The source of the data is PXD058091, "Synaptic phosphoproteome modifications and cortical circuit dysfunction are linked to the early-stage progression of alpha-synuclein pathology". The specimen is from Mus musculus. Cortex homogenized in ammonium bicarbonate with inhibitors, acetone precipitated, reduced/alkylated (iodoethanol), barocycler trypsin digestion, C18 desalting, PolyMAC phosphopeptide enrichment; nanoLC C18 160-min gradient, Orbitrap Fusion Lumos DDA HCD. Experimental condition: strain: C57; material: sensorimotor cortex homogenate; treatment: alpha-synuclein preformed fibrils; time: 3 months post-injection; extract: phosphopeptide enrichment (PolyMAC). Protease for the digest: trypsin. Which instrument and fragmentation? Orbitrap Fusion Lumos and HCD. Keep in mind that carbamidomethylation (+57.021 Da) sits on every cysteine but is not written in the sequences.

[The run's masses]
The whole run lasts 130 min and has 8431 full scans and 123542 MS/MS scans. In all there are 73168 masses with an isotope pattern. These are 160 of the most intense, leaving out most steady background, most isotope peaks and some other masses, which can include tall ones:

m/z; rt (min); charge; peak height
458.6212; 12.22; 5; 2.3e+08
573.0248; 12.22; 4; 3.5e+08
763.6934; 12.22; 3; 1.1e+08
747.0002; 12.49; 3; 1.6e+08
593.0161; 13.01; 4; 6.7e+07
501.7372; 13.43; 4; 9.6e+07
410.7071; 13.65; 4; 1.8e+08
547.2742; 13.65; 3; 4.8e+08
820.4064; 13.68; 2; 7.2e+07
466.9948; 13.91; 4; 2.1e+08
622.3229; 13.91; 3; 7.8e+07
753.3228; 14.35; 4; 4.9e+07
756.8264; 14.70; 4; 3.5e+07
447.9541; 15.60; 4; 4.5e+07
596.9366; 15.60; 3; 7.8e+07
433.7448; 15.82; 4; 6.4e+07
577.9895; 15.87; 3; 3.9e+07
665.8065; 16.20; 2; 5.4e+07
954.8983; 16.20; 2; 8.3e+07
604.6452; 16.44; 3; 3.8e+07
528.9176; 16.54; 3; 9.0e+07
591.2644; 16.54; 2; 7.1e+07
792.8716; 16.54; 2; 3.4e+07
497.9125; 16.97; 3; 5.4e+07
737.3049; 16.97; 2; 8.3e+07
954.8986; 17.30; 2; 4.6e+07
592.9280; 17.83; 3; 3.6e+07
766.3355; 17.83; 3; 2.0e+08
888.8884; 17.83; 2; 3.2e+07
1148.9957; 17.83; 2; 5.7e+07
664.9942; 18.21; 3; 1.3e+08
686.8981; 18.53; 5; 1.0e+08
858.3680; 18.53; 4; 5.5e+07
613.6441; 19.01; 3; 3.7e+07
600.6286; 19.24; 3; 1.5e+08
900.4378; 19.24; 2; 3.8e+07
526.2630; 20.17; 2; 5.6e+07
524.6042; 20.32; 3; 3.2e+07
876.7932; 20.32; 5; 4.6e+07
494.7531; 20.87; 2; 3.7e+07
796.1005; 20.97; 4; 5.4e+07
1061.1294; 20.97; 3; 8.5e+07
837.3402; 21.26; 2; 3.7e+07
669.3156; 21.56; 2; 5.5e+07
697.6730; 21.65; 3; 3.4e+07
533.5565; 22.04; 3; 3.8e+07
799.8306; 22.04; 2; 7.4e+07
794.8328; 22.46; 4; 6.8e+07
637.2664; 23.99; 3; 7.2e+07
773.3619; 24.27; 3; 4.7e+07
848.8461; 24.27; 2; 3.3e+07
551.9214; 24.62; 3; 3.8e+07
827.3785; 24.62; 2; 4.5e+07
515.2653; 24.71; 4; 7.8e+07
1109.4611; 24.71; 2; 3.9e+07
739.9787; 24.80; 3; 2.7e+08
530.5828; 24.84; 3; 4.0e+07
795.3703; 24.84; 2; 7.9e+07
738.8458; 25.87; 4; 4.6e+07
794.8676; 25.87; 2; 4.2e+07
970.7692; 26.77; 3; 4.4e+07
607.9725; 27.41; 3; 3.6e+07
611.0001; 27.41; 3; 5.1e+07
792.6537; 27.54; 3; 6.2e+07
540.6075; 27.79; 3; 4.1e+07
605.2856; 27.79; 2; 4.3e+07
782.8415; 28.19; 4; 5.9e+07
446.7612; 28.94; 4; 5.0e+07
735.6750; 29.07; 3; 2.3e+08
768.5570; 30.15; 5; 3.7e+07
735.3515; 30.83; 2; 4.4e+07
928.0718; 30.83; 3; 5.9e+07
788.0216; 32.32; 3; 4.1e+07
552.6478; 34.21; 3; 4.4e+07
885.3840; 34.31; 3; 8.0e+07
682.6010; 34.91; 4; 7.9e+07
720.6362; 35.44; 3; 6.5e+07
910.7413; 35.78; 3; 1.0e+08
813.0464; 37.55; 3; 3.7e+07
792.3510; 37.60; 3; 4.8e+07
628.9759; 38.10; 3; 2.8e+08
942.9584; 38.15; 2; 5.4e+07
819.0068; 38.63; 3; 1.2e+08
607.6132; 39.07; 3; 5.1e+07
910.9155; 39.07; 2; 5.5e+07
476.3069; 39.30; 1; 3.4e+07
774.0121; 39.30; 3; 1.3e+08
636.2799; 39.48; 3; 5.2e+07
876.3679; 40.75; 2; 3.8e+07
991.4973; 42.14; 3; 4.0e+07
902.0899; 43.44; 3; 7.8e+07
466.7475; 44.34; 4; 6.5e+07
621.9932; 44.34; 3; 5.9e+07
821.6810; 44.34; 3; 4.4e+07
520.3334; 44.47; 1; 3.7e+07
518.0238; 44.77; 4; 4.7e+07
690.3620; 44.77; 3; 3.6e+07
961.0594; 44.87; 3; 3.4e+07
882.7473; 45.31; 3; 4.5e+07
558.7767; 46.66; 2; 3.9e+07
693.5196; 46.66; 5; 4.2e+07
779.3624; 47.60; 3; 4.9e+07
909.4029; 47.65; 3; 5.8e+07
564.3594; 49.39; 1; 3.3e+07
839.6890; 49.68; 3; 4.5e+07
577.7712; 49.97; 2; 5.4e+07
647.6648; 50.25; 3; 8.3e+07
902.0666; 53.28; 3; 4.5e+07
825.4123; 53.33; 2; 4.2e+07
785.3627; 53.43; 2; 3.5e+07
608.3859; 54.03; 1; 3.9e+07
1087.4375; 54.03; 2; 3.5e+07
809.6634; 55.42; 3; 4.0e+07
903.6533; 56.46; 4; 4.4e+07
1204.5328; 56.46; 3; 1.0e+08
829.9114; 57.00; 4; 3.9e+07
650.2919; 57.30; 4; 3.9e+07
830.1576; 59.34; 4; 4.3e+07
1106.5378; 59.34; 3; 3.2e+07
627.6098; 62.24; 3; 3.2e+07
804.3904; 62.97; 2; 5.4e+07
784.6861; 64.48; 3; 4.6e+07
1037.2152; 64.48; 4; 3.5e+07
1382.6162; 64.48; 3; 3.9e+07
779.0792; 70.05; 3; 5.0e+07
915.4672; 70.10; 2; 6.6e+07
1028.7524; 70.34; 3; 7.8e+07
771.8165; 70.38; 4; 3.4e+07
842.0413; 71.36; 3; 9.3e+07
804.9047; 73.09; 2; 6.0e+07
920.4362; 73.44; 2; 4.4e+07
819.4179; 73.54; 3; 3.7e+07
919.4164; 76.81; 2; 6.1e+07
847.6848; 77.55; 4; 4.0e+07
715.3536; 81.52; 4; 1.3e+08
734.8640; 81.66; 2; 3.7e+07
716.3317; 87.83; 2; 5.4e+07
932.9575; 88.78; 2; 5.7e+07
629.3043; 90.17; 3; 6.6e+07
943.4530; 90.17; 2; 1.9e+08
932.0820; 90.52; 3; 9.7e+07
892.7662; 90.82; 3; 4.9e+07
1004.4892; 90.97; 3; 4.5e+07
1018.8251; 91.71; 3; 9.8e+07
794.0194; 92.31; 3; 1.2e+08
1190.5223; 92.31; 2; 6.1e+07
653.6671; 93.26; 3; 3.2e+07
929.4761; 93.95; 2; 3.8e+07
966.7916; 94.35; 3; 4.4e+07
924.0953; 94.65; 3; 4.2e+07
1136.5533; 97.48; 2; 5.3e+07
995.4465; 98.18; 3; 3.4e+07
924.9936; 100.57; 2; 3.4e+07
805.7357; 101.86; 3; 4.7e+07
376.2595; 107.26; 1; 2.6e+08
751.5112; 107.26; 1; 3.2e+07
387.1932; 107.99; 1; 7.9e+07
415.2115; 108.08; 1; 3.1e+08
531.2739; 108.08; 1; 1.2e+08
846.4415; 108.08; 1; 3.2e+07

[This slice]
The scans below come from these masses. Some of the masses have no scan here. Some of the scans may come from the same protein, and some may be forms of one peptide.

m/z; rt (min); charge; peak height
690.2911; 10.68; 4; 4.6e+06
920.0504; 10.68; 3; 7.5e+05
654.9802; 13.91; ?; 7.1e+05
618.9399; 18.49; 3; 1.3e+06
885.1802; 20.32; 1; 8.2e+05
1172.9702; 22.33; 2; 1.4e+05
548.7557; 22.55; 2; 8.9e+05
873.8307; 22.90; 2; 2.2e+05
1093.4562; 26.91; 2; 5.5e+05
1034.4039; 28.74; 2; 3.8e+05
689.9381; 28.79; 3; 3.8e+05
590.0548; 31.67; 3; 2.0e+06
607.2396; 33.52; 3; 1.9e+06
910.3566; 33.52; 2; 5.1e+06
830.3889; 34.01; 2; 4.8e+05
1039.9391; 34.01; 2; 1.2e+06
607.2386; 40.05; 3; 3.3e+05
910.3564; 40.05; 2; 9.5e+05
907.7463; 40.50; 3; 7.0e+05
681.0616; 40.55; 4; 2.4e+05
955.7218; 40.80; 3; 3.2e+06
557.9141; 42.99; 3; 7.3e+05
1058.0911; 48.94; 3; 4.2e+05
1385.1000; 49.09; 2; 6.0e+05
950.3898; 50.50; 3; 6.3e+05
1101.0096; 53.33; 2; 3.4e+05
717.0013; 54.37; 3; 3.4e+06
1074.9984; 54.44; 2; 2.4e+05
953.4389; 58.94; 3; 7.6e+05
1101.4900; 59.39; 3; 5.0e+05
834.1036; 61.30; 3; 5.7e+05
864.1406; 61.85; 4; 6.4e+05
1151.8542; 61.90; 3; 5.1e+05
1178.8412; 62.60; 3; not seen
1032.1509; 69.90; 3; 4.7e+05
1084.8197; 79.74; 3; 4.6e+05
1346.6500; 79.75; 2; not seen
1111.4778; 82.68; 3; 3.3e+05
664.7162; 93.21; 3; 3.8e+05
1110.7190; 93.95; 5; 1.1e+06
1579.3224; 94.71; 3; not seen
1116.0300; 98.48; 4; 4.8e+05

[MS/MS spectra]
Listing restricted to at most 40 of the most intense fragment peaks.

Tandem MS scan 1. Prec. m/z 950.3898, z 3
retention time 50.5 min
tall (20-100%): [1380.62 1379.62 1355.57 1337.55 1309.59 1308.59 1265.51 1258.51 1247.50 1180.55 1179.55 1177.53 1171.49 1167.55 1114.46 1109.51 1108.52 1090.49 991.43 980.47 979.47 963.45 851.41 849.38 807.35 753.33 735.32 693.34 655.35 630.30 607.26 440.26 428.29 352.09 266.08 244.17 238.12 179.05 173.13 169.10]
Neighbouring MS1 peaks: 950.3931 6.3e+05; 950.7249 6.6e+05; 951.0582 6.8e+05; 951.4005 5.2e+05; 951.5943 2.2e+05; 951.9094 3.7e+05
Fragment assignments: 179.05: y1; 266.08: y2; 1355.57: y13; 1114.46: y10; 753.33: b6; 735.32: b6-H2O; 655.35: b6-H3PO4; 440.26: b4-H3PO4; 1337.55: y13-H2O; 607.26: b5-H2O; 1258.51: y12; 1171.49: y11
Match: S(ph)RTLSQSSESGT(ph)LPSGPPGHTMEVSC
Chance of being right: 10%
Runners-up: S(ph)RTLSQSSES(ph)GTLPSGPPGHTMEVSC - 10%; SRT(ph)LSQSSESGT(ph)LPSGPPGHTMEVSC - 10%; S(ph)RTLSQSS(ph)ESGTLPSGPPGHTMEVSC - 10%
From: Protein NDRG2 (Ndrg2, Q9QYG0), if the peptide is right

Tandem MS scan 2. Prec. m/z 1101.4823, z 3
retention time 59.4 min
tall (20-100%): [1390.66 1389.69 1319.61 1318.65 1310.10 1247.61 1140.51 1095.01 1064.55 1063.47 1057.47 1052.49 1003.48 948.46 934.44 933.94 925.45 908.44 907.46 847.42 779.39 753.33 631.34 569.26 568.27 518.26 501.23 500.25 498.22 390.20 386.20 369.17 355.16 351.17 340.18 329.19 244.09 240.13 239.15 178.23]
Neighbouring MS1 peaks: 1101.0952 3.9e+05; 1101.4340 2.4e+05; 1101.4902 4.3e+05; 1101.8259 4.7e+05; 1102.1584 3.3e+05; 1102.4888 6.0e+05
Fragment assignments: 240.13: b2-NH3; 239.15: b2-H2O; 1140.51: y22-H3PO4++; 568.27: b5-H2O; 1247.61: y11; 390.20: y3; 934.44: y18++ isotope; 908.44: b8-NH3; 501.23: y4-NH3; 340.18: int(PLE); 1318.65: y12; 518.26: y4; 631.34: y5; 369.17: b3-NH3; 569.26: b5-NH3; 933.94: y18++; 1310.10: y25-H3PO4++; 948.46: y8; 498.22: b4-NH3; 500.25: y4-H2O; 1389.69: y13; 907.46: b8-H2O; 925.45: b8; 847.42: y7; 779.39: b7-NH3; 386.20: b3; 244.09: int(NE)
Match: QKEEAPLEPSCS(ph)PGADHAAGEITSEIQNEK
Chance of being right: 65%
Runners-up: QKEEAPLEPS(ph)CSPGADHAAGEITSEIQNEK - 25%
From: CapZ-interacting protein (Rcsd1, Q3UZA1)

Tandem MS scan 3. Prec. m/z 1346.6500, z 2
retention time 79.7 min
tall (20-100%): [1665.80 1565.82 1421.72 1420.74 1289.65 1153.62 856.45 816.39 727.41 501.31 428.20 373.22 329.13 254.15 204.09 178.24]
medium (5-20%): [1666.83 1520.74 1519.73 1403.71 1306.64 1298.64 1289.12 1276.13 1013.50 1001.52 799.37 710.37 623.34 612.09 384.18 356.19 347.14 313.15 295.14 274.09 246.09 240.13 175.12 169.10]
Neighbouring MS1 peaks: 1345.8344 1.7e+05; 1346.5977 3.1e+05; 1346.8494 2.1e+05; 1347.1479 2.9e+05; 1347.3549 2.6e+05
Fragment assignments: 727.41: y6; 1153.62: y10; 856.45: y7; 373.22: y3; 816.39: b7; 428.20: b4-H2O; 501.31: y4; 329.13: b3-H2O; 1420.74: y13-H3PO4; 356.19: y3-NH3; 175.12: y1; 799.37: b7-NH3; 246.09: b2; 1013.50: b9-NH3; 347.14: b3
Match: NMTVEQLLTGSPTS(ph)PTVEPEKPTR
Chance of being right: 80%
Runners-up: NMTVEQLLTGS(ph)PTSPTVEPEKPTR - 5%
From: (E3-independent) E2 ubiquitin-conjugating enzyme UBE2O (Ube2o, Q6ZPJ3)

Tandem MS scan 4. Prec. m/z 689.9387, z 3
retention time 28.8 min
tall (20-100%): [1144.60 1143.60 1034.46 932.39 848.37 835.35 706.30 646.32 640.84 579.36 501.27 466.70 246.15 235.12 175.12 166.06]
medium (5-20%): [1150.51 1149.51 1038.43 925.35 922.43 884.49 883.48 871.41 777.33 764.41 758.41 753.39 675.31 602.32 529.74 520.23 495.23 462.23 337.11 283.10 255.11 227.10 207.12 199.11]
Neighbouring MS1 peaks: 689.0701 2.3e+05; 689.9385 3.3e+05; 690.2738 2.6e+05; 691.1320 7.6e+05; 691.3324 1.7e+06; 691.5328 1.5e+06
Fragment assignments: 932.39: y8; 706.30: y6; 466.70: y8++; 835.35: y7; 175.12: y1; 246.15: y2; 462.23: y4; 925.35: b8-H3PO4; 1038.43: b9-H3PO4
Match: LKAS(ph)S(ph)CESIPEEDSEAR
Chance of being right: 35%
Runners-up: LKAS(ph)SCES(ph)IPEEDSEAR - 30%; LKASS(ph)CES(ph)IPEEDSEAR - 25%
From: A-kinase anchor protein SPHKAP (Sphkap, Q6NSW3)

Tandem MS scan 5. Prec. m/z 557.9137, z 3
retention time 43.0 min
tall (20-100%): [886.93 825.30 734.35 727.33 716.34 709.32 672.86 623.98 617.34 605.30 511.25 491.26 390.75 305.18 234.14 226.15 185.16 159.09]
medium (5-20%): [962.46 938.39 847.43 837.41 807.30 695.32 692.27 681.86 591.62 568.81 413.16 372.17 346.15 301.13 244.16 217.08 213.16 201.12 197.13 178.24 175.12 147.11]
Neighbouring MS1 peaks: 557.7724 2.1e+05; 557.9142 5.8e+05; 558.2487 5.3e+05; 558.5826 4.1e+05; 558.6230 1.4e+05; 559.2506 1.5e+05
Fragment assignments: 734.35: y6; 825.30: b7; 605.30: y5; 727.33: b7-H3PO4; 234.14: y2; 305.18: y3; 491.26: y4; 716.34: y6-H2O; 226.15: b2; 159.09: imm(W); 511.25: b5-H3PO4; 847.43: y7; 301.13: int(NW); 147.11: y1; 372.17: int(NWA); 692.27: b6-H2O; 413.16: b7++; 938.39: b8; 962.46: y8; 217.08: int(SE)
Match: KPS(ph)SETDIENWASK
Chance of being right: 55%
Runners-up: KPSS(ph)ETDIENWASK - 40%
From: Rho GTPase-activating protein 39 (Arhgap39, P59281)

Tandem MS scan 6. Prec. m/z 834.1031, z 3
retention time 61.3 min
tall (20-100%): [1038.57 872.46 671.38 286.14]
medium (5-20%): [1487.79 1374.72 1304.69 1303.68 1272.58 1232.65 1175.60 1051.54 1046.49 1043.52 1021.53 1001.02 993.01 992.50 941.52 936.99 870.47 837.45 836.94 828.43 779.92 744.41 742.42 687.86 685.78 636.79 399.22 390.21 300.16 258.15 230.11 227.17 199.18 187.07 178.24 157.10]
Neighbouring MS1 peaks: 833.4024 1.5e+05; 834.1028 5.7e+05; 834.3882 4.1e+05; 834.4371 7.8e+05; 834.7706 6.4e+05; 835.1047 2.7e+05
Fragment assignments: 1038.57: y10; 286.14: b3; 671.38: y6; 872.46: y18++; 1232.65: y12; 1374.72: y14; 1051.54: y21++; 936.99: y19++; 1304.69: y13 isotope; 742.42: y7; 744.41: y15++; 300.16: int(GEL); 1303.68: y13; 1001.02: y20++; 687.86: y14++; 187.07: int(GE); 157.10: b2; 230.11: int(TQ); 828.43: precursor-NH3+++; 836.94: y17++; 941.52: y9; 399.22: b4; 992.50: y20-NH3++; 779.92: y16++; 258.15: a3; 390.21: y3; 1487.79: y15; 870.47: y8
Match: VGELTQEANALAAGHPAQAPAINTR
Chance of being right: 99%
Runners-up: n/a
From: Spectrin beta chain (Sptbn2, Q68FG2)

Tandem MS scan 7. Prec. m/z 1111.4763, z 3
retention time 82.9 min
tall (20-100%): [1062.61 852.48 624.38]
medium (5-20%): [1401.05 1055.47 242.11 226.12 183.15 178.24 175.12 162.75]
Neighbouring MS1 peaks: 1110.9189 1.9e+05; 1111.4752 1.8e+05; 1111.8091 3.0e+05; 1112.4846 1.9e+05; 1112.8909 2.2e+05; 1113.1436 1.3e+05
Fragment assignments: 1062.61: y10; 852.48: y8; 624.38: y6; 1055.47: b9-H3PO4; 175.12: y1
Match: QRGS(ph)WDSQQDGSGYES(ph)DGAVPLPMPGPVVR
Chance of being right: 10%
Runners-up: QRGSWDS(ph)QQDGSGYES(ph)DGAVPLPMPGPVVR - 10%; QRGS(ph)WDSQQDGS(ph)GYESDGAVPLPMPGPVVR - 10%; QRGSWDS(ph)QQDGS(ph)GYESDGAVPLPMPGPVVR - 10%
From: Rho GTPase-activating protein 39 (Arhgap39, P59281), if the peptide is right

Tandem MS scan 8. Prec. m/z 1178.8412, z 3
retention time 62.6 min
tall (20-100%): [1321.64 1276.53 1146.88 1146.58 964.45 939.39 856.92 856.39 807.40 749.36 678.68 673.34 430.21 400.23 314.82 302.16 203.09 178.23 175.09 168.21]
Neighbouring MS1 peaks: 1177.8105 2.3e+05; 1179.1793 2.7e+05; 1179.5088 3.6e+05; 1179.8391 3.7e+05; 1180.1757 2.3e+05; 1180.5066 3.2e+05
Fragment assignments: 1321.64: y13-H3PO4; 400.23: y3; 175.09: a2; 964.45: y8-H3PO4; 203.09: b2; 302.16: b3; 430.21: b4; 673.34: y6-H3PO4
Match: AMVQVSDQTMHSIPTS(ph)PSHGSAAAYQGFS(ph)PQR selected as M+1
Chance of being right: 20%
Runners-up: AMVQVSDQTMHSIPTSPS(ph)HGSAAAYQGFS(ph)PQR selected as M+1 - 10%; AMVQVSDQTMHS(ph)IPTSPSHGSAAAYQGFS(ph)PQR selected as M+1 - 10%; AMVQVS(ph)DQTMHSIPTSPSHGSAAAYQGFS(ph)PQR selected as M+1 - 5%
From: Pleckstrin homology domain containing, family A member 5 (Plekha5, E9Q6H8), if the peptide is right

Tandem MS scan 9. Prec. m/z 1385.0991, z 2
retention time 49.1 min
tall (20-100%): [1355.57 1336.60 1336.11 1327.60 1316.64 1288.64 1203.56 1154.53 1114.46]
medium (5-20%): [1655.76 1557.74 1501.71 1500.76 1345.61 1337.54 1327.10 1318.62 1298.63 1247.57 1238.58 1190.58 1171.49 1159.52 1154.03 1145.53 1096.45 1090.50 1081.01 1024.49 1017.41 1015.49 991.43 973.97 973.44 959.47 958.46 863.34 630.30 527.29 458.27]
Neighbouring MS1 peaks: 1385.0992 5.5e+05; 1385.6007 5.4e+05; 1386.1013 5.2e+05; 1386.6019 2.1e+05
Fragment assignments: 1316.64: b13-H3PO4; 1355.57: y13; 1154.53: b23-H3PO4++ isotope; 1114.46: y10; 1203.56: b12-H3PO4; 1336.11: precursor-H3PO4++; 527.29: b5-H3PO4; 1557.74: b16-H3PO4; 1154.03: b23-H3PO4++; 1171.49: y11; 1017.41: y9; 958.46: b9-H3PO4; 1500.76: b15-H3PO4; 458.27: b4; 1096.45: y10-H2O; 1337.54: y13-H2O; 863.34: y7
Match: SRTLS(ph)QSSESGTLPSGPPGHTMEVSC
Chance of being right: 35%
Runners-up: S(ph)RTLSQSSESGTLPSGPPGHTMEVSC - 15%; SRTLSQSSESGT(ph)LPSGPPGHTMEVSC - 15%; SRTLSQSS(ph)ESGTLPSGPPGHTMEVSC - 10%
From: Protein NDRG2 (Ndrg2, Q9QYG0), if the peptide is right

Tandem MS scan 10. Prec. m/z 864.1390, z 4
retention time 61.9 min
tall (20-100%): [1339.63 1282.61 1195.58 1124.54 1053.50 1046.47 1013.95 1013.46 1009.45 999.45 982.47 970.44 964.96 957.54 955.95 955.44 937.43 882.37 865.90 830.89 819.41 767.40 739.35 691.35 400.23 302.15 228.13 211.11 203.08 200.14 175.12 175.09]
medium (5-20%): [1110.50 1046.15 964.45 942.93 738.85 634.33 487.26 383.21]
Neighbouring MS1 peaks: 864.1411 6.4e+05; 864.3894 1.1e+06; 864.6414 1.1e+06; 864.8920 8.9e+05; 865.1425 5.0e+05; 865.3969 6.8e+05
Fragment assignments: 175.09: a2; 203.08: b2; 228.13: int(VQ); 691.35: y6; 1339.63: y13; 1013.46: y19++; 982.47: y8; 1124.54: y10; 1053.50: y9; 819.41: y7; 302.15: b3; 200.14: int(VQ-CO); 1195.58: y11; 739.35: y14++ isotope; 1282.61: y12; 175.12: y1; 830.89: y16++; 400.23: y3; 383.21: y3-NH3; 487.26: y4; 738.85: y14++; 964.45: y8-H2O; 634.33: y5
Match: AMVQVSDQTMHSIPTS(ph)PSHGSAAAYQGFSPQR
Chance of being right: 90%
Runners-up: AMVQVSDQTMHSIPT(ph)SPSHGSAAAYQGFSPQR - 10%
From: Pleckstrin homology domain containing, family A member 5 (Plekha5, E9Q6H8)

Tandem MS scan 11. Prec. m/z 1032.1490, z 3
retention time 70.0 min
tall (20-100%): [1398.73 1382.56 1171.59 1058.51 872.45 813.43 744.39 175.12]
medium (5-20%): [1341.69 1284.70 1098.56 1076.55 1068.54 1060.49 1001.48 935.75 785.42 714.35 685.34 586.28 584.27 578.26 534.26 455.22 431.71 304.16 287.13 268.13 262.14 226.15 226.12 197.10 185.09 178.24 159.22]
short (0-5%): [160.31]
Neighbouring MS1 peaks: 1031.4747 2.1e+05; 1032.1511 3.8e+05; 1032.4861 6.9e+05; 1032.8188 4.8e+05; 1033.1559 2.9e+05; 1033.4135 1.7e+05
Fragment assignments: 1058.51: y9; 744.39: y6; 813.43: b7; 1171.59: y10; 1398.73: y13; 872.45: y7; 175.12: y1; 1001.48: y8; 304.16: y2; 534.26: y4; 714.35: b6; 685.34: int(PSLCQV); 1284.70: y11; 1098.56: b10; 226.15: b2; 1341.69: y12; 287.13: y2-NH3; 185.09: int(PS)
Match: KPSLCQVPSTS(ph)STDGAGGLLGEQPLTEER
Chance of being right: 35%
Runners-up: KPSLCQVPSTSS(ph)TDGAGGLLGEQPLTEER - 35%; KPSLCQVPSTSST(ph)DGAGGLLGEQPLTEER - 20%; KPSLCQVPS(ph)TSSTDGAGGLLGEQPLTEER - 5%
From: Rho GTPase-activating protein 39 (Arhgap39, P59281)

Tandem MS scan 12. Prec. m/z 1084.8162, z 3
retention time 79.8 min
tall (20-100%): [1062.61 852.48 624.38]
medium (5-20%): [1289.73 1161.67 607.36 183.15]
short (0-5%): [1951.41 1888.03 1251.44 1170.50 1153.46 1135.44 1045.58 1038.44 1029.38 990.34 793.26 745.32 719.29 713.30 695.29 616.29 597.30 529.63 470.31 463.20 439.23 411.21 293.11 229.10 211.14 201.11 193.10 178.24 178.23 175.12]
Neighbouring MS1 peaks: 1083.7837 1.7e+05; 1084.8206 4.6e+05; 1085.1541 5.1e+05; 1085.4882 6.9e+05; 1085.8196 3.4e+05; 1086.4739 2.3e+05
Fragment assignments: 1062.61: y10; 852.48: y8; 624.38: y6; 1161.67: y11; 183.15: int(PL-CO); 1289.73: y13; 607.36: y6-NH3; 1251.44: b10-NH3; 211.14: int(PL); 1170.50: b10-H3PO4; 1153.46: b9; 229.10: int(PM); 1045.58: y10-NH3; 201.11: int(PM-CO); 293.11: int(YE); 1135.44: b9-H2O; 470.31: y4; 411.21: b4-H2O; 597.30: b5-H2O; 175.12: y1; 713.30: b6-NH3
Match: QRGSWDS(ph)QQDGSGYESDGAVPLPMPGPVVR
Chance of being right: 55%
Runners-up: QRGS(ph)WDSQQDGSGYESDGAVPLPMPGPVVR - 30%
From: Rho GTPase-activating protein 39 (Arhgap39, P59281)

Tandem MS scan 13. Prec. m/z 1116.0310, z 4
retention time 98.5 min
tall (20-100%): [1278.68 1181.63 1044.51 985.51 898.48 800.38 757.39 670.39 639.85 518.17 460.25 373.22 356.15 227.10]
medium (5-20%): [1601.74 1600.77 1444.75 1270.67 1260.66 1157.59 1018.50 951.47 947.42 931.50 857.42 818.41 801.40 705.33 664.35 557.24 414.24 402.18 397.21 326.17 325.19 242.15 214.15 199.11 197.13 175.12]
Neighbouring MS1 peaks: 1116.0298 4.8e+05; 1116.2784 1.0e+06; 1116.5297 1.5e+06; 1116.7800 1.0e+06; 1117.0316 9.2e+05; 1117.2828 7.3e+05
Fragment assignments: 985.51: y9; 670.39: y6; 639.85: y12++; 898.48: y8; 1278.68: y12; 460.25: y4; 356.15: int(PEE); 373.22: y3; 227.10: int(PE); 1181.63: y11; 800.38: b14-H2O++; 242.15: b2; 214.15: a2; 197.13: int(PV); 397.21: b4-NH3; 557.24: b5-NH3; 705.33: int(PHNVQE); 1600.77: y29++; 326.17: b3-NH3; 414.24: b4; 199.11: int(PT); 175.12: y1; 325.19: b3-H2O; 857.42: b15-NH3++
Match: QLTACPELPHNVQEILGLAQPEEPSS(ph)PS(ph)PPVSPMPLSPTR
Chance of being right: 70%
Runners-up: QLTACPELPHNVQEILGLAQPEEPS(ph)SPS(ph)PPVSPMPLSPTR - 15%; QLTACPELPHNVQEILGLAQPEEPS(ph)S(ph)PSPPVSPMPLSPTR - 5%
From: TBC1 domain family member 17 (Tbc1d17, Q8BYH7)

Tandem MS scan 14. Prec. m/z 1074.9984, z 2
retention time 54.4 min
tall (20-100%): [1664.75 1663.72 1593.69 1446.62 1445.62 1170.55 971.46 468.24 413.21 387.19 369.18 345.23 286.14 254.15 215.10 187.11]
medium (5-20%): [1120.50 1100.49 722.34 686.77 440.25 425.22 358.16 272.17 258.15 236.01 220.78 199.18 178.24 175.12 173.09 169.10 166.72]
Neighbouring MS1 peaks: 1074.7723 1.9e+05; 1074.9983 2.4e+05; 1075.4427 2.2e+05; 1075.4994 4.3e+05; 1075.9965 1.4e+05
Fragment assignments: 369.18: b4-H2O; 215.10: b2; 413.21: y3; 187.11: a2; 1446.62: y12 isotope; 468.24: b5-H2O; 286.14: b3; 1445.62: y12; 1663.72: y14; 387.19: b4; 173.09: int(AT); 258.15: a3
Match: DVATVAFCDAQSTQEIHEK
Chance of being right: 90%
Runners-up: n/a
From: C-terminal-binding protein 1 (Ctbp1, O88712)

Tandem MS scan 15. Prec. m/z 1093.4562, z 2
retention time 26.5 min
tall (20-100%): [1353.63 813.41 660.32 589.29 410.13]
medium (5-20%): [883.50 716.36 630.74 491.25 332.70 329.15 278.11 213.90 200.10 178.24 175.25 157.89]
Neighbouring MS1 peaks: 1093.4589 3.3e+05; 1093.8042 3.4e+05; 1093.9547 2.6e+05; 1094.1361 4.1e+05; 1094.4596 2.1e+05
Fragment assignments: 813.41: y7; 1353.63: y13-H3PO4; 716.36: y6; 200.10: b2; 491.25: y4; 329.15: b3
Match: AQENYEGGEEVS(ph)PPQTKDQ
Chance of being right: 90%
Runners-up: n/a
From: a variant or close relative of Ubiquitin carboxyl-terminal hydrolase 9X (Usp9x, P70398)

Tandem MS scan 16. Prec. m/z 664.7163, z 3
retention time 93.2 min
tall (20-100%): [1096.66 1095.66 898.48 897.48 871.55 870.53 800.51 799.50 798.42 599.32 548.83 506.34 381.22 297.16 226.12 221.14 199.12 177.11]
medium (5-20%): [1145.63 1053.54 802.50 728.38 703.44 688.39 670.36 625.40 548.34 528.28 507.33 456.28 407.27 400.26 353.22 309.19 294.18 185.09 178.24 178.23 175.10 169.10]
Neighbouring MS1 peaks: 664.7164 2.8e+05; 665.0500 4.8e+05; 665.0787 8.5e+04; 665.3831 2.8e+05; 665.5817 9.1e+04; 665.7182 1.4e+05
Fragment assignments: 799.50: y7; 1096.66: y10 isotope; 1095.66: y10; 798.42: b8; 870.53: y8; 506.34: y4; 297.16: int(PQA); 599.32: b6; 898.48: b9 isotope; 897.48: b9; 381.22: int(PPSV); 169.10: b2; 670.36: b7; 407.27: int(PPVL); 400.26: y7++; 294.18: y2; 548.34: y10++
Match: APPSVFAQVPQAPPVLVFK
Chance of being right: 98%
Runners-up: n/a
From: Aspartate aminotransferase, cytoplasmic (Got1, P05201)

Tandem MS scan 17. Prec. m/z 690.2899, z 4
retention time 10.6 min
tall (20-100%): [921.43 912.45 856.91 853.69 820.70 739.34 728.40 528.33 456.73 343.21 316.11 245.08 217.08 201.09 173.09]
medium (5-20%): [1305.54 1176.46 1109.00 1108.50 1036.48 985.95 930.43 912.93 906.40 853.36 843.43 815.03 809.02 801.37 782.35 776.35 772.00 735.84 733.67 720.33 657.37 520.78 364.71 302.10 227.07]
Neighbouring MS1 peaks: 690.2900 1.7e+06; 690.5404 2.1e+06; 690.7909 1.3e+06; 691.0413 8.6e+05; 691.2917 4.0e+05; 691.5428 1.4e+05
Fragment assignments: 173.09: a2; 912.45: y9-H3PO4; 201.09: b2; 456.73: y9-H3PO4++; 245.08: int(ED); 343.21: y3; 316.11: b3; 856.91: y17-H3PO4++; 528.33: y5; 921.43: y18-H3PO4++; 853.69: y24+++ isotope; 728.40: y7; 217.08: int(ED-CO); 843.43: y8; 1109.00: y22-H3PO4++ isotope; 772.00: y22+++; 657.37: y6; 985.95: y19-H3PO4++; 520.78: y10-H3PO4++; 735.84: y14-H3PO4++; 1036.48: y20-H3PO4++; 302.10: int(DEG); 853.36: y24+++; 1108.50: y22-H3PO4++; 227.07: int(ED-H2O); 364.71: y7++
Match: AEDEGSTEEGGKADEDKS(ph)DAEGKPAR
Chance of being right: 99%
Runners-up: n/a
From: Transcription elongation factor A protein-like 5 (Tceal5, Q8CCT4)

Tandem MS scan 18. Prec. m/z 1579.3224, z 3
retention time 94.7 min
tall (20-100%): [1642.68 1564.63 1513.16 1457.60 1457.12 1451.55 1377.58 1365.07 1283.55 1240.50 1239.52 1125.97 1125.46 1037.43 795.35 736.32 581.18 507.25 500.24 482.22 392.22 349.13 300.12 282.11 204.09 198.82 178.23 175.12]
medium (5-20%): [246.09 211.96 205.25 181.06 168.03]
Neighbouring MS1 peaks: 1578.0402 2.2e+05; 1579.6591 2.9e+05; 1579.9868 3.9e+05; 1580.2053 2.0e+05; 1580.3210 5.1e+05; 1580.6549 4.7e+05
Fragment assignments: 507.25: y5; 1037.43: y9; 736.32: y7; 1239.52: y21++; 1125.97: y19++ isotope; 1451.55: y13; 1457.12: y25++; 1564.63: y14; 1125.46: y19++; 175.12: y1; 300.12: b3-H3PO4
Match: (ac)-S(ph)STLS(ph)PTDFDSLEIQGQYSDINNRWDLPDSDWDNDSSSAR
Chance of being right: 25%
Runners-up: (ac)-SS(ph)TLS(ph)PTDFDSLEIQGQYSDINNRWDLPDSDWDNDSSSAR - 10%; (ac)-SSTLS(ph)PTDFDS(ph)LEIQGQYSDINNRWDLPDSDWDNDSSSAR - 10%; (ac)-SST(ph)LS(ph)PTDFDSLEIQGQYSDINNRWDLPDSDWDNDSSSAR - 10%
From: Spectrin beta chain (Sptbn2, Q68FG2), if the peptide is right

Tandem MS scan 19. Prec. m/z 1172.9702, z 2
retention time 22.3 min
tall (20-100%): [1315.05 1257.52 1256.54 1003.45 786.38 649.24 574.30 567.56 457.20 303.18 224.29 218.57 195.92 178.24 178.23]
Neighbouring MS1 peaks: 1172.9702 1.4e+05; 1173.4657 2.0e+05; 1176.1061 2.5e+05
Fragment assignments: 303.18: y2; 1256.54: y12-H3PO4; 786.38: y7; 574.30: y5; 457.20: int(PSSNA)
Match: SSSSVSPSSNAPGSCS(ph)PDGVDQR
Chance of being right: 50%
Runners-up: SSSSVSPSSNAPGS(ph)CSPDGVDQR - 10%
From: Tyrosine-protein phosphatase non-receptor type 3 (Ptpn3, A2ALK8), if the peptide is right

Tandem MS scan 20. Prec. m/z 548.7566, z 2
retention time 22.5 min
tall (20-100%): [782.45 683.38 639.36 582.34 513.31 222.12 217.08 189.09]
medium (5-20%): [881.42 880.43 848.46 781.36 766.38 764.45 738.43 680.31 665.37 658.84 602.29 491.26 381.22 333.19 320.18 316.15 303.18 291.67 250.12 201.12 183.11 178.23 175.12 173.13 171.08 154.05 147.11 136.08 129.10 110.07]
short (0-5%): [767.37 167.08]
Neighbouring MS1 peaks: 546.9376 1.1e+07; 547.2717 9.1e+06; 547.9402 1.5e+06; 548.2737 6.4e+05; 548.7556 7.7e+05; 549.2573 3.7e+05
Fragment assignments: 217.08: b2; 513.31: y4; 189.09: a2; 683.38: y6-H3PO4; 582.34: y5-H3PO4; 782.45: y7-H3PO4; 175.12: y1; 781.36: y6; 291.67: y5-H3PO4++; 880.43: y7; 201.12: int(VT); 303.18: y2; 316.15: b3; 680.31: y5; 173.13: int(VT-CO); 183.11: int(VT-H2O)
Match: SEVTS(ph)PIQR
Chance of being right: 99%
Runners-up: n/a
From: Pleckstrin homology domain containing, family A member 5 (Plekha5, E9Q6H8)

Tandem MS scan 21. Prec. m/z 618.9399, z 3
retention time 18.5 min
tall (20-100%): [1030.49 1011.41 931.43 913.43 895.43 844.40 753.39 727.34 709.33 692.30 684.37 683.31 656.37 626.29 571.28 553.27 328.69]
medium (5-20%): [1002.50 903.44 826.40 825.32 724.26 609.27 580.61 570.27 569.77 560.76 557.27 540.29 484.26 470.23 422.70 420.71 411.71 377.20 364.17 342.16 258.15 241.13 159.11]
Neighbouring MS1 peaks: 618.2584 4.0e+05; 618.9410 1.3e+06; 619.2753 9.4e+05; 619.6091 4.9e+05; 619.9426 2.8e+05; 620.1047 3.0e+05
Fragment assignments: 727.34: y7-H3PO4; 571.28: b5; 684.37: b6; 913.43: b8-H2O; 931.43: b8; 656.37: a6; 844.40: b7; 626.29: y6-H3PO4; 553.27: b5-H2O; 1011.41: y9; 1030.49: b9; 1002.50: a9; 825.32: y7; 364.17: y7-H3PO4++; 484.26: b4; 557.27: y5; 241.13: b2-NH3; 724.26: y6; 258.15: b2; 903.44: a8; 470.23: y4; 422.70: b7++
Match: TRPESICSVTS(ph)SGHEK
Chance of being right: 85%
Runners-up: TRPESICSVTSS(ph)GHEK - 10%
From: Pleckstrin homology domain containing, family A member 5 (Plekha5, E9Q6H8)

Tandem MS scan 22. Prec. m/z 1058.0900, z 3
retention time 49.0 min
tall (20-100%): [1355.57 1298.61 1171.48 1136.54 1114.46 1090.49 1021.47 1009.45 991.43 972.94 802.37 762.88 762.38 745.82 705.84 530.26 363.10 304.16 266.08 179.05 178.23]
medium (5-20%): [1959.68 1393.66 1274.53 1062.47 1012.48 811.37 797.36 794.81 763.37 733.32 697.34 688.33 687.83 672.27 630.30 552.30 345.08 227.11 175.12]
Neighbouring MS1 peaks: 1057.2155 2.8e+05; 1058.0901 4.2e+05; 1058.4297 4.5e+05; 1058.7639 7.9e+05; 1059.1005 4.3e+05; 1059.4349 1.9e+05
Fragment assignments: 1355.57: y13; 266.08: y2; 179.05: y1; 1171.48: y11; 1114.46: y10; 1274.53: b23++; 763.37: b6-H3PO4
Match: S(ph)RSRT(ph)LS(ph)QSSESGTLPSGPPGHTMEVSC
Chance of being right: 20%
Runners-up: S(ph)RSRT(ph)LSQS(ph)SESGTLPSGPPGHTMEVSC - 15%; S(ph)RSRTLS(ph)QS(ph)SESGTLPSGPPGHTMEVSC - 10%; SRS(ph)RT(ph)LS(ph)QSSESGTLPSGPPGHTMEVSC - 5%
From: Protein NDRG2 (Ndrg2, Q9QYG0), if the peptide is right

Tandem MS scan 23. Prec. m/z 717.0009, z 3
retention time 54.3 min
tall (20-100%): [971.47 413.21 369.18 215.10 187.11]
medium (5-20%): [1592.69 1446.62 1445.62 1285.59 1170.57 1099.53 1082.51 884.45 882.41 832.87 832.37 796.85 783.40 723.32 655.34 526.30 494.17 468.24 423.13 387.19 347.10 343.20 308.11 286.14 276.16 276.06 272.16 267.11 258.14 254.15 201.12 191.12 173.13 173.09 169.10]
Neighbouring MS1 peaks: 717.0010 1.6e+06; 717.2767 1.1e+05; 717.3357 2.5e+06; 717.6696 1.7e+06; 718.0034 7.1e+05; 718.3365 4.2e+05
Same neutral mass as scan 14, at another charge and at about the same time. Recurring here: scan 14's b2, b3, b4, y3 and y12.
Fragment assignments: 187.11: a2; 215.10: b2; 971.47: y8; 413.21: y3; 369.18: b4-H2O; 1285.59: y11; 1170.57: y10; 286.14: b3; 254.15: int(VAT-H2O); 1446.62: y12 isotope; 1445.62: y12; 884.45: y7; 1099.53: y9; 526.30: y4; 832.87: y14++ isotope; 276.06: int(CD); 272.16: int(VAT); 1082.51: y9-NH3; 387.19: b4; 655.34: y5; 832.37: y14++; 796.85: y13++; 173.13: int(TV-CO); 423.13: int(FCD); 276.16: y2; 723.32: y12++; 468.24: b5-H2O; 201.12: int(TV); 347.10: int(CDA); 783.40: y6; 308.11: int(FC); 494.17: int(AFCD); 1592.69: y13; 173.09: int(AT); 267.11: int(HE); 258.14: a3; 343.20: int(ATVA)
Match: DVATVAFCDAQSTQEIHEK
Chance of being right: 99%
Runners-up: n/a
From: C-terminal-binding protein 1 (Ctbp1, O88712)

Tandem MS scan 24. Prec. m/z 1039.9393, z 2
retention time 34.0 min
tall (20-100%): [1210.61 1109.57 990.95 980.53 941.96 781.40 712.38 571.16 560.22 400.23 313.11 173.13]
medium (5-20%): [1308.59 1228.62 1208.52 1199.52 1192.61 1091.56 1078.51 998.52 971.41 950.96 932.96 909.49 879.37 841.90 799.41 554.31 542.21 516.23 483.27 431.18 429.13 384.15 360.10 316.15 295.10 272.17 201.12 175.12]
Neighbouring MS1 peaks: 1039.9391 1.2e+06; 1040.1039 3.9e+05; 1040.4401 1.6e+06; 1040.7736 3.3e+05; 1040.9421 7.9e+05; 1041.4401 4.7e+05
Fragment assignments: 400.23: y3; 173.13: a2; 712.38: y7-H3PO4; 990.95: precursor-H3PO4++; 560.22: b5; 175.12: y1; 542.21: b5-H2O; 879.37: y8-H2O; 360.10: int(DDE); 295.10: int(IT(ph)); 483.27: y4-H3PO4; 201.12: b2; 431.18: b4; 1308.59: y12-H3PO4; 799.41: y8-H3PO4; 554.31: y5-H3PO4; 1078.51: y10-H2O; 1208.52: y11-NH3; 316.15: b3; 998.52: y10-H3PO4
Match: SIDDEIT(ph)EAKSGTAT(ph)PQR
Chance of being right: 50%
Runners-up: SIDDEITEAKS(ph)GTAT(ph)PQR - 45%
From: 5'-AMP-activated protein kinase catalytic subunit alpha-1 (Prkaa1, Q5EG47)

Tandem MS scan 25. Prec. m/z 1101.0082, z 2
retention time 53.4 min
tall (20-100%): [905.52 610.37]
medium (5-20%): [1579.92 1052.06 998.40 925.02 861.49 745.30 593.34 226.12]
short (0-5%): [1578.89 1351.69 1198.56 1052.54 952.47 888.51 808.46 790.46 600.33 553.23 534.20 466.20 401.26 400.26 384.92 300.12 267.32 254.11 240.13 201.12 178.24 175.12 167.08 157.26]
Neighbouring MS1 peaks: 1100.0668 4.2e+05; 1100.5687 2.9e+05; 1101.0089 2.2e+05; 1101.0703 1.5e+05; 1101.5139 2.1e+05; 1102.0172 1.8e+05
Fragment assignments: 905.52: y8; 610.37: y5; 226.12: int(PQ); 593.34: y5-NH3; 808.46: y7; 300.12: int(SPD); 790.46: y7-H2O; 175.12: y1; 534.20: b5-H2O; 201.12: b2
Match: SLS(ph)PSPDSSTAADPPTPPQLR
Chance of being right: 50%
Runners-up: SLSPS(ph)PDSSTAADPPTPPQLR - 30%
From: Pleckstrin homology domain containing, family A member 5 (Plekha5, E9Q6H8), if the peptide is right

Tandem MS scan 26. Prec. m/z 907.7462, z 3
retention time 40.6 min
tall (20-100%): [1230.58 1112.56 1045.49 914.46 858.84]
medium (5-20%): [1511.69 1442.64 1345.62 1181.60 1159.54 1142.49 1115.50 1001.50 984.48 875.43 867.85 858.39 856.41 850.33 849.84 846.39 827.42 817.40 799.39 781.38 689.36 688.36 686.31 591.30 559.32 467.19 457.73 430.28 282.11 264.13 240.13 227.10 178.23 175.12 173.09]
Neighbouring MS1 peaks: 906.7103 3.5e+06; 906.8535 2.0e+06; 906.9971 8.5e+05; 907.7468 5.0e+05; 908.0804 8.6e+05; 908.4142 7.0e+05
Fragment assignments: 914.46: y8; 1112.56: b10; 1230.58: y11; 1045.49: y9; 817.40: y7; 688.36: y6; 1159.54: y10; 984.48: b9; 1442.64: y13; 1181.60: b11-H3PO4; 856.41: b8; 559.32: y5; 686.31: b6; 799.39: b7; 1142.49: y10-NH3; 430.28: y4; 1511.69: y14-H3PO4; 175.12: y1; 227.10: int(PE); 591.30: b11-H3PO4++; 781.38: b7-H2O; 457.73: y8++; 1345.62: y12
Match: VADEDRLGQKS(ph)PDANMPEEEGVVR
Chance of being right: 99%
Runners-up: n/a
From: CapZ-interacting protein (Rcsd1, Q3UZA1)

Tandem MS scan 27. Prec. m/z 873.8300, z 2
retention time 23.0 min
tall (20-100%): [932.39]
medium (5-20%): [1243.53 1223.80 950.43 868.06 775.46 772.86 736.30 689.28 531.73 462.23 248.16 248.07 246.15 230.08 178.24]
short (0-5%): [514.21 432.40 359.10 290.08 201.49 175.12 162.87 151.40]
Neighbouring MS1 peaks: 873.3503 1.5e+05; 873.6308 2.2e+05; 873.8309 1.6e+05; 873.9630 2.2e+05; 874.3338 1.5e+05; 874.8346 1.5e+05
Fragment assignments: 932.39: y8; 462.23: y4; 1243.53: y11-H3PO4; 246.15: y2; 689.28: y6-NH3; 248.07: int(SC); 175.12: y1; 290.08: int(CE)
Match: ASSCES(ph)IPEEDSEAR
Chance of being right: 70%
Runners-up: AS(ph)SCESIPEEDSEAR - 10%; ASS(ph)CESIPEEDSEAR - 5%
From: A-kinase anchor protein SPHKAP (Sphkap, Q6NSW3)

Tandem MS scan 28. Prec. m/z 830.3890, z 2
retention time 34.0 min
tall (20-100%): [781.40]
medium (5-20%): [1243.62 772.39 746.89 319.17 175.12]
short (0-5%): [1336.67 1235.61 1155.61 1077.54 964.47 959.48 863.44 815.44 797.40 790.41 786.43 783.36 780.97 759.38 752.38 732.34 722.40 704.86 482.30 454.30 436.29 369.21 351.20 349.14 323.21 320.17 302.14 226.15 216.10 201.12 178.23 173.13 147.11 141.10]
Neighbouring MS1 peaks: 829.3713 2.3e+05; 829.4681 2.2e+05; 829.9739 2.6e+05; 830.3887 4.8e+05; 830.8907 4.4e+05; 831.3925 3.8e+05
Fragment assignments: 781.40: precursor-H3PO4++; 319.17: y3; 1243.62: b13-H3PO4; 746.89: y15++; 175.12: y1; 173.13: int(SL-CO); 1336.67: y14; 964.47: y10; 863.44: y9; 1235.61: y13; 201.12: int(SL); 1077.54: y11; 302.14: y3-NH3
Match: S(ph)RTASLTSAASIDGSR
Chance of being right: 99%
Runners-up: n/a
From: Protein NDRG2 (Ndrg2, Q9QYG0)

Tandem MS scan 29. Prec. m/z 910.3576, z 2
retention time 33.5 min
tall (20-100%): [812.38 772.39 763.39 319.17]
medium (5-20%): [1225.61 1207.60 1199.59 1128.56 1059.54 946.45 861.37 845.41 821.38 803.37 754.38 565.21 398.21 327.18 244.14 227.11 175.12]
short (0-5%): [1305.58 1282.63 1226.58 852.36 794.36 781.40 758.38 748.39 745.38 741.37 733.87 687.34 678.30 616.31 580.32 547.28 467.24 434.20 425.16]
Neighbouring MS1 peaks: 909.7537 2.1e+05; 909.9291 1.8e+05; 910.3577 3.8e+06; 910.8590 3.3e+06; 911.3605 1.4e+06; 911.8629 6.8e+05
Fragment assignments: 319.17: y3; 861.37: precursor-H3PO4++; 398.21: b4-H3PO4; 946.45: y10-H3PO4; 327.18: b3-H3PO4; 1059.54: y11-H3PO4; 845.41: y9-H3PO4; 565.21: b5-H3PO4; 244.14: b2; 227.11: b2-NH3; 175.12: y1; 547.28: y5; 687.34: y7-H3PO4; 758.38: y8-H3PO4; 425.16: b3; 616.31: y6-H3PO4; 434.20: y4; 678.30: b6-H3PO4
Match: SRT(ph)AS(ph)LTSAAS(ph)IDGSR
Chance of being right: 95%
Runners-up: n/a
From: Protein NDRG2 (Ndrg2, Q9QYG0)

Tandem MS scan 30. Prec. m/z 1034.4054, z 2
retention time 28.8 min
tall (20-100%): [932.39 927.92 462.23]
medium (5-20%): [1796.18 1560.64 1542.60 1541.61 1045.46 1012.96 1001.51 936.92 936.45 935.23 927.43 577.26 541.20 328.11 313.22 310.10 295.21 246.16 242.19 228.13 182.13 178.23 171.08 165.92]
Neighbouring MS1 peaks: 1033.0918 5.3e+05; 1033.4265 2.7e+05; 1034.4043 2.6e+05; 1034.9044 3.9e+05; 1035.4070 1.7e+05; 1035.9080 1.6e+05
Fragment assignments: 932.39: y8; 462.23: y4; 313.22: b3; 246.16: y2; 242.19: b2; 577.26: y5; 295.21: b3-H2O
Match: LKASS(ph)CES(ph)IPEEDSEAR
Chance of being right: 35%
Runners-up: LKAS(ph)SCES(ph)IPEEDSEAR - 30%; LKAS(ph)S(ph)CESIPEEDSEAR - 20%
From: A-kinase anchor protein SPHKAP (Sphkap, Q6NSW3)

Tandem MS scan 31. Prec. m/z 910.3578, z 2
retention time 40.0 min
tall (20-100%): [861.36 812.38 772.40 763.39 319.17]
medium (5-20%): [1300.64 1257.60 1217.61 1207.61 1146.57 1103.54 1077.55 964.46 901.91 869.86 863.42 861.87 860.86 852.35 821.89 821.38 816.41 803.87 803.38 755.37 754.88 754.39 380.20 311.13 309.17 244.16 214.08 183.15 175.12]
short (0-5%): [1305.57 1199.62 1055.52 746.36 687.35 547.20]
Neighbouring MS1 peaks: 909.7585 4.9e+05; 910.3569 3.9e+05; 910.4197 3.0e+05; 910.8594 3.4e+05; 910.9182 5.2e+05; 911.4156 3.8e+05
Relative to scan 28, this peptide measures about 159.94 Da heavier. The peaks in common include scan 28's y1, y3, y9, y10 and y11.
Fragment assignments: 319.17: y3; 861.36: precursor-H3PO4++; 964.46: y10; 175.12: y1; 1146.57: y12-H3PO4; 1077.55: y11; 1217.61: y13-H3PO4; 863.42: y9; 687.35: y7-H2O
Match: S(ph)RT(ph)AS(ph)LTSAASIDGSR
Chance of being right: 90%
Runners-up: n/a
From: Protein NDRG2 (Ndrg2, Q9QYG0)

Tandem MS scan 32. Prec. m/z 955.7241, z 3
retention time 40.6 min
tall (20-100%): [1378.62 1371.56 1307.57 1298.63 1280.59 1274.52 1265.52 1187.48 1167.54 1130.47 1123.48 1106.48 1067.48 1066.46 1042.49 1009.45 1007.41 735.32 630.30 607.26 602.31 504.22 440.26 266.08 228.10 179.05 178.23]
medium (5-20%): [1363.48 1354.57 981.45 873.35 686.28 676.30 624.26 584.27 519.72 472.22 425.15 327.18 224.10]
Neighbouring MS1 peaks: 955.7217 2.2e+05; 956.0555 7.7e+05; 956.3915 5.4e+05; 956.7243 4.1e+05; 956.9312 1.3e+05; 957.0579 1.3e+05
Fragment assignments: 266.08: y2; 179.05: y1; 1371.56: y13; 1307.57: y13-CH4SO; 1066.46: y10-CH4SO; 440.26: b4-H3PO4; 735.32: b6-H3PO4; 607.26: b5-H3PO4; 1123.48: y11-CH4SO; 1187.48: y11; 1274.52: y12; 1363.48: b12-H2O; 425.15: b3; 686.28: y13++; 327.18: b3-H3PO4
Match: S(ph)RTLS(ph)QSSESGTLPSGPPGHTM(ox)EVSC
Chance of being right: 50%
Runners-up: SRT(ph)LS(ph)QSSESGTLPSGPPGHTM(ox)EVSC - 30%
From: Protein NDRG2 (Ndrg2, Q9QYG0), if the peptide is right

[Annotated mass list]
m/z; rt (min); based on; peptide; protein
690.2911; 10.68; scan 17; AEDEGSTEEGGKADEDKS(ph)DAEGKPAR; Tceal5
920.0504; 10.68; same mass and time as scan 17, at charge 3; AEDEGSTEEGGKADEDKS(ph)DAEGKPAR; Tceal5
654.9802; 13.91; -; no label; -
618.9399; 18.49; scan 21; TRPESICSVTS(ph)SGHEK (site uncertain); Plekha5
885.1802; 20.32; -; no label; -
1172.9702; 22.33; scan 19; SSSSVSPSSNAPGSCS(ph)PDGVDQR (only a guess); Ptpn3, if the peptide is right
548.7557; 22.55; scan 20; SEVTS(ph)PIQR; Plekha5
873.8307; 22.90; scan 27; ASSCES(ph)IPEEDSEAR (site uncertain); Sphkap
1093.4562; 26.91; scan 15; AQENYEGGEEVS(ph)PPQTKDQ; a variant or close relative of Usp9x
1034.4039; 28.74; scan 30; LKASS(ph)CES(ph)IPEEDSEAR (site uncertain); Sphkap
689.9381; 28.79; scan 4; LKAS(ph)S(ph)CESIPEEDSEAR (site uncertain); Sphkap
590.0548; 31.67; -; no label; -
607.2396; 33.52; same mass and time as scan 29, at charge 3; SRT(ph)AS(ph)LTSAAS(ph)IDGSR; Ndrg2
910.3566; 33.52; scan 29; SRT(ph)AS(ph)LTSAAS(ph)IDGSR; Ndrg2
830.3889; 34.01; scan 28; S(ph)RTASLTSAASIDGSR; Ndrg2
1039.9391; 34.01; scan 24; SIDDEIT(ph)EAKSGTAT(ph)PQR (site uncertain); Prkaa1
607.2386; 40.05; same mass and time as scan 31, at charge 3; S(ph)RT(ph)AS(ph)LTSAASIDGSR; Ndrg2
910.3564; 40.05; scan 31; S(ph)RT(ph)AS(ph)LTSAASIDGSR; Ndrg2
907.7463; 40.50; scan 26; VADEDRLGQKS(ph)PDANMPEEEGVVR; Rcsd1
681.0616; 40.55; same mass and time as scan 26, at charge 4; VADEDRLGQKS(ph)PDANMPEEEGVVR; Rcsd1
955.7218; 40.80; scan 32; S(ph)RTLS(ph)QSSESGTLPSGPPGHTM(ox)EVSC (uncertain); Ndrg2, if the peptide is right
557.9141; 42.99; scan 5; KPS(ph)SETDIENWASK (site uncertain); Arhgap39
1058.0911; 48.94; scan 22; S(ph)RSRT(ph)LS(ph)QSSESGTLPSGPPGHTMEVSC (only a guess); Ndrg2, if the peptide is right
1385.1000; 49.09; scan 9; SRTLS(ph)QSSESGTLPSGPPGHTMEVSC (only a guess); Ndrg2, if the peptide is right
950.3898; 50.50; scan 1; S(ph)RTLSQSSESGT(ph)LPSGPPGHTMEVSC (only a guess); Ndrg2, if the peptide is right
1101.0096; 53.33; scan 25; SLS(ph)PSPDSSTAADPPTPPQLR (only a guess); Plekha5, if the peptide is right
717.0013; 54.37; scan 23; DVATVAFCDAQSTQEIHEK; Ctbp1
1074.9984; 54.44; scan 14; DVATVAFCDAQSTQEIHEK; Ctbp1
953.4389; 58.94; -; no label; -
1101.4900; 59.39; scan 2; QKEEAPLEPSCS(ph)PGADHAAGEITSEIQNEK (site uncertain); Rcsd1
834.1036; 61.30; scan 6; VGELTQEANALAAGHPAQAPAINTR; Sptbn2
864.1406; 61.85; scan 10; AMVQVSDQTMHSIPTS(ph)PSHGSAAAYQGFSPQR (site uncertain); Plekha5
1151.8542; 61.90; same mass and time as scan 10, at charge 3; AMVQVSDQTMHSIPTS(ph)PSHGSAAAYQGFSPQR (site uncertain); Plekha5
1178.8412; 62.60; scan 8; AMVQVSDQTMHSIPTS(ph)PSHGSAAAYQGFS(ph)PQR selected as M+1 (only a guess); Plekha5, if the peptide is right
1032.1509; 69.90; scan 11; KPSLCQVPSTS(ph)STDGAGGLLGEQPLTEER (site uncertain); Arhgap39
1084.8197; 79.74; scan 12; QRGSWDS(ph)QQDGSGYESDGAVPLPMPGPVVR (site uncertain); Arhgap39
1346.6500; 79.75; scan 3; NMTVEQLLTGSPTS(ph)PTVEPEKPTR (site uncertain); Ube2o
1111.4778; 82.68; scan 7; QRGS(ph)WDSQQDGSGYES(ph)DGAVPLPMPGPVVR (only a guess); Arhgap39, if the peptide is right
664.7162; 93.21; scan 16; APPSVFAQVPQAPPVLVFK; Got1
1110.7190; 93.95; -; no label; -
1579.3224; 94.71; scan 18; (ac)-S(ph)STLS(ph)PTDFDSLEIQGQYSDINNRWDLPDSDWDNDSSSAR (only a guess); Sptbn2, if the peptide is right
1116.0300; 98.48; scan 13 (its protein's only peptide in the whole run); QLTACPELPHNVQEILGLAQPEEPSS(ph)PS(ph)PPVSPMPLSPTR (site uncertain); Tbc1d17 (rests on one peptide)

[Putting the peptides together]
- Scans 2 and 26: 2 peptides of CapZ-interacting protein (Rcsd1, Q3UZA1). These scans cover residues 323-346 and 369-398 of its 412 residues.
- Scans 4, 27 and 30: 2 peptides of A-kinase anchor protein SPHKAP (Sphkap, Q6NSW3). These scans cover residues 1063-1079 of its 1687 residues.
- Scans 5, 11 and 12: 3 peptides of Rho GTPase-activating protein 39 (Arhgap39, P59281). These scans cover residues 494-522, 565-594 and 680-693 of its 1107 residues. Scan 7 may belong here too.
- Scans 10, 20 and 21: 3 peptides of Pleckstrin homology domain containing, family A member 5 (Plekha5, E9Q6H8). These scans cover residues 474-489, 535-566 and 570-578 of its 1269 residues. Scans 8 and 25 may belong here too.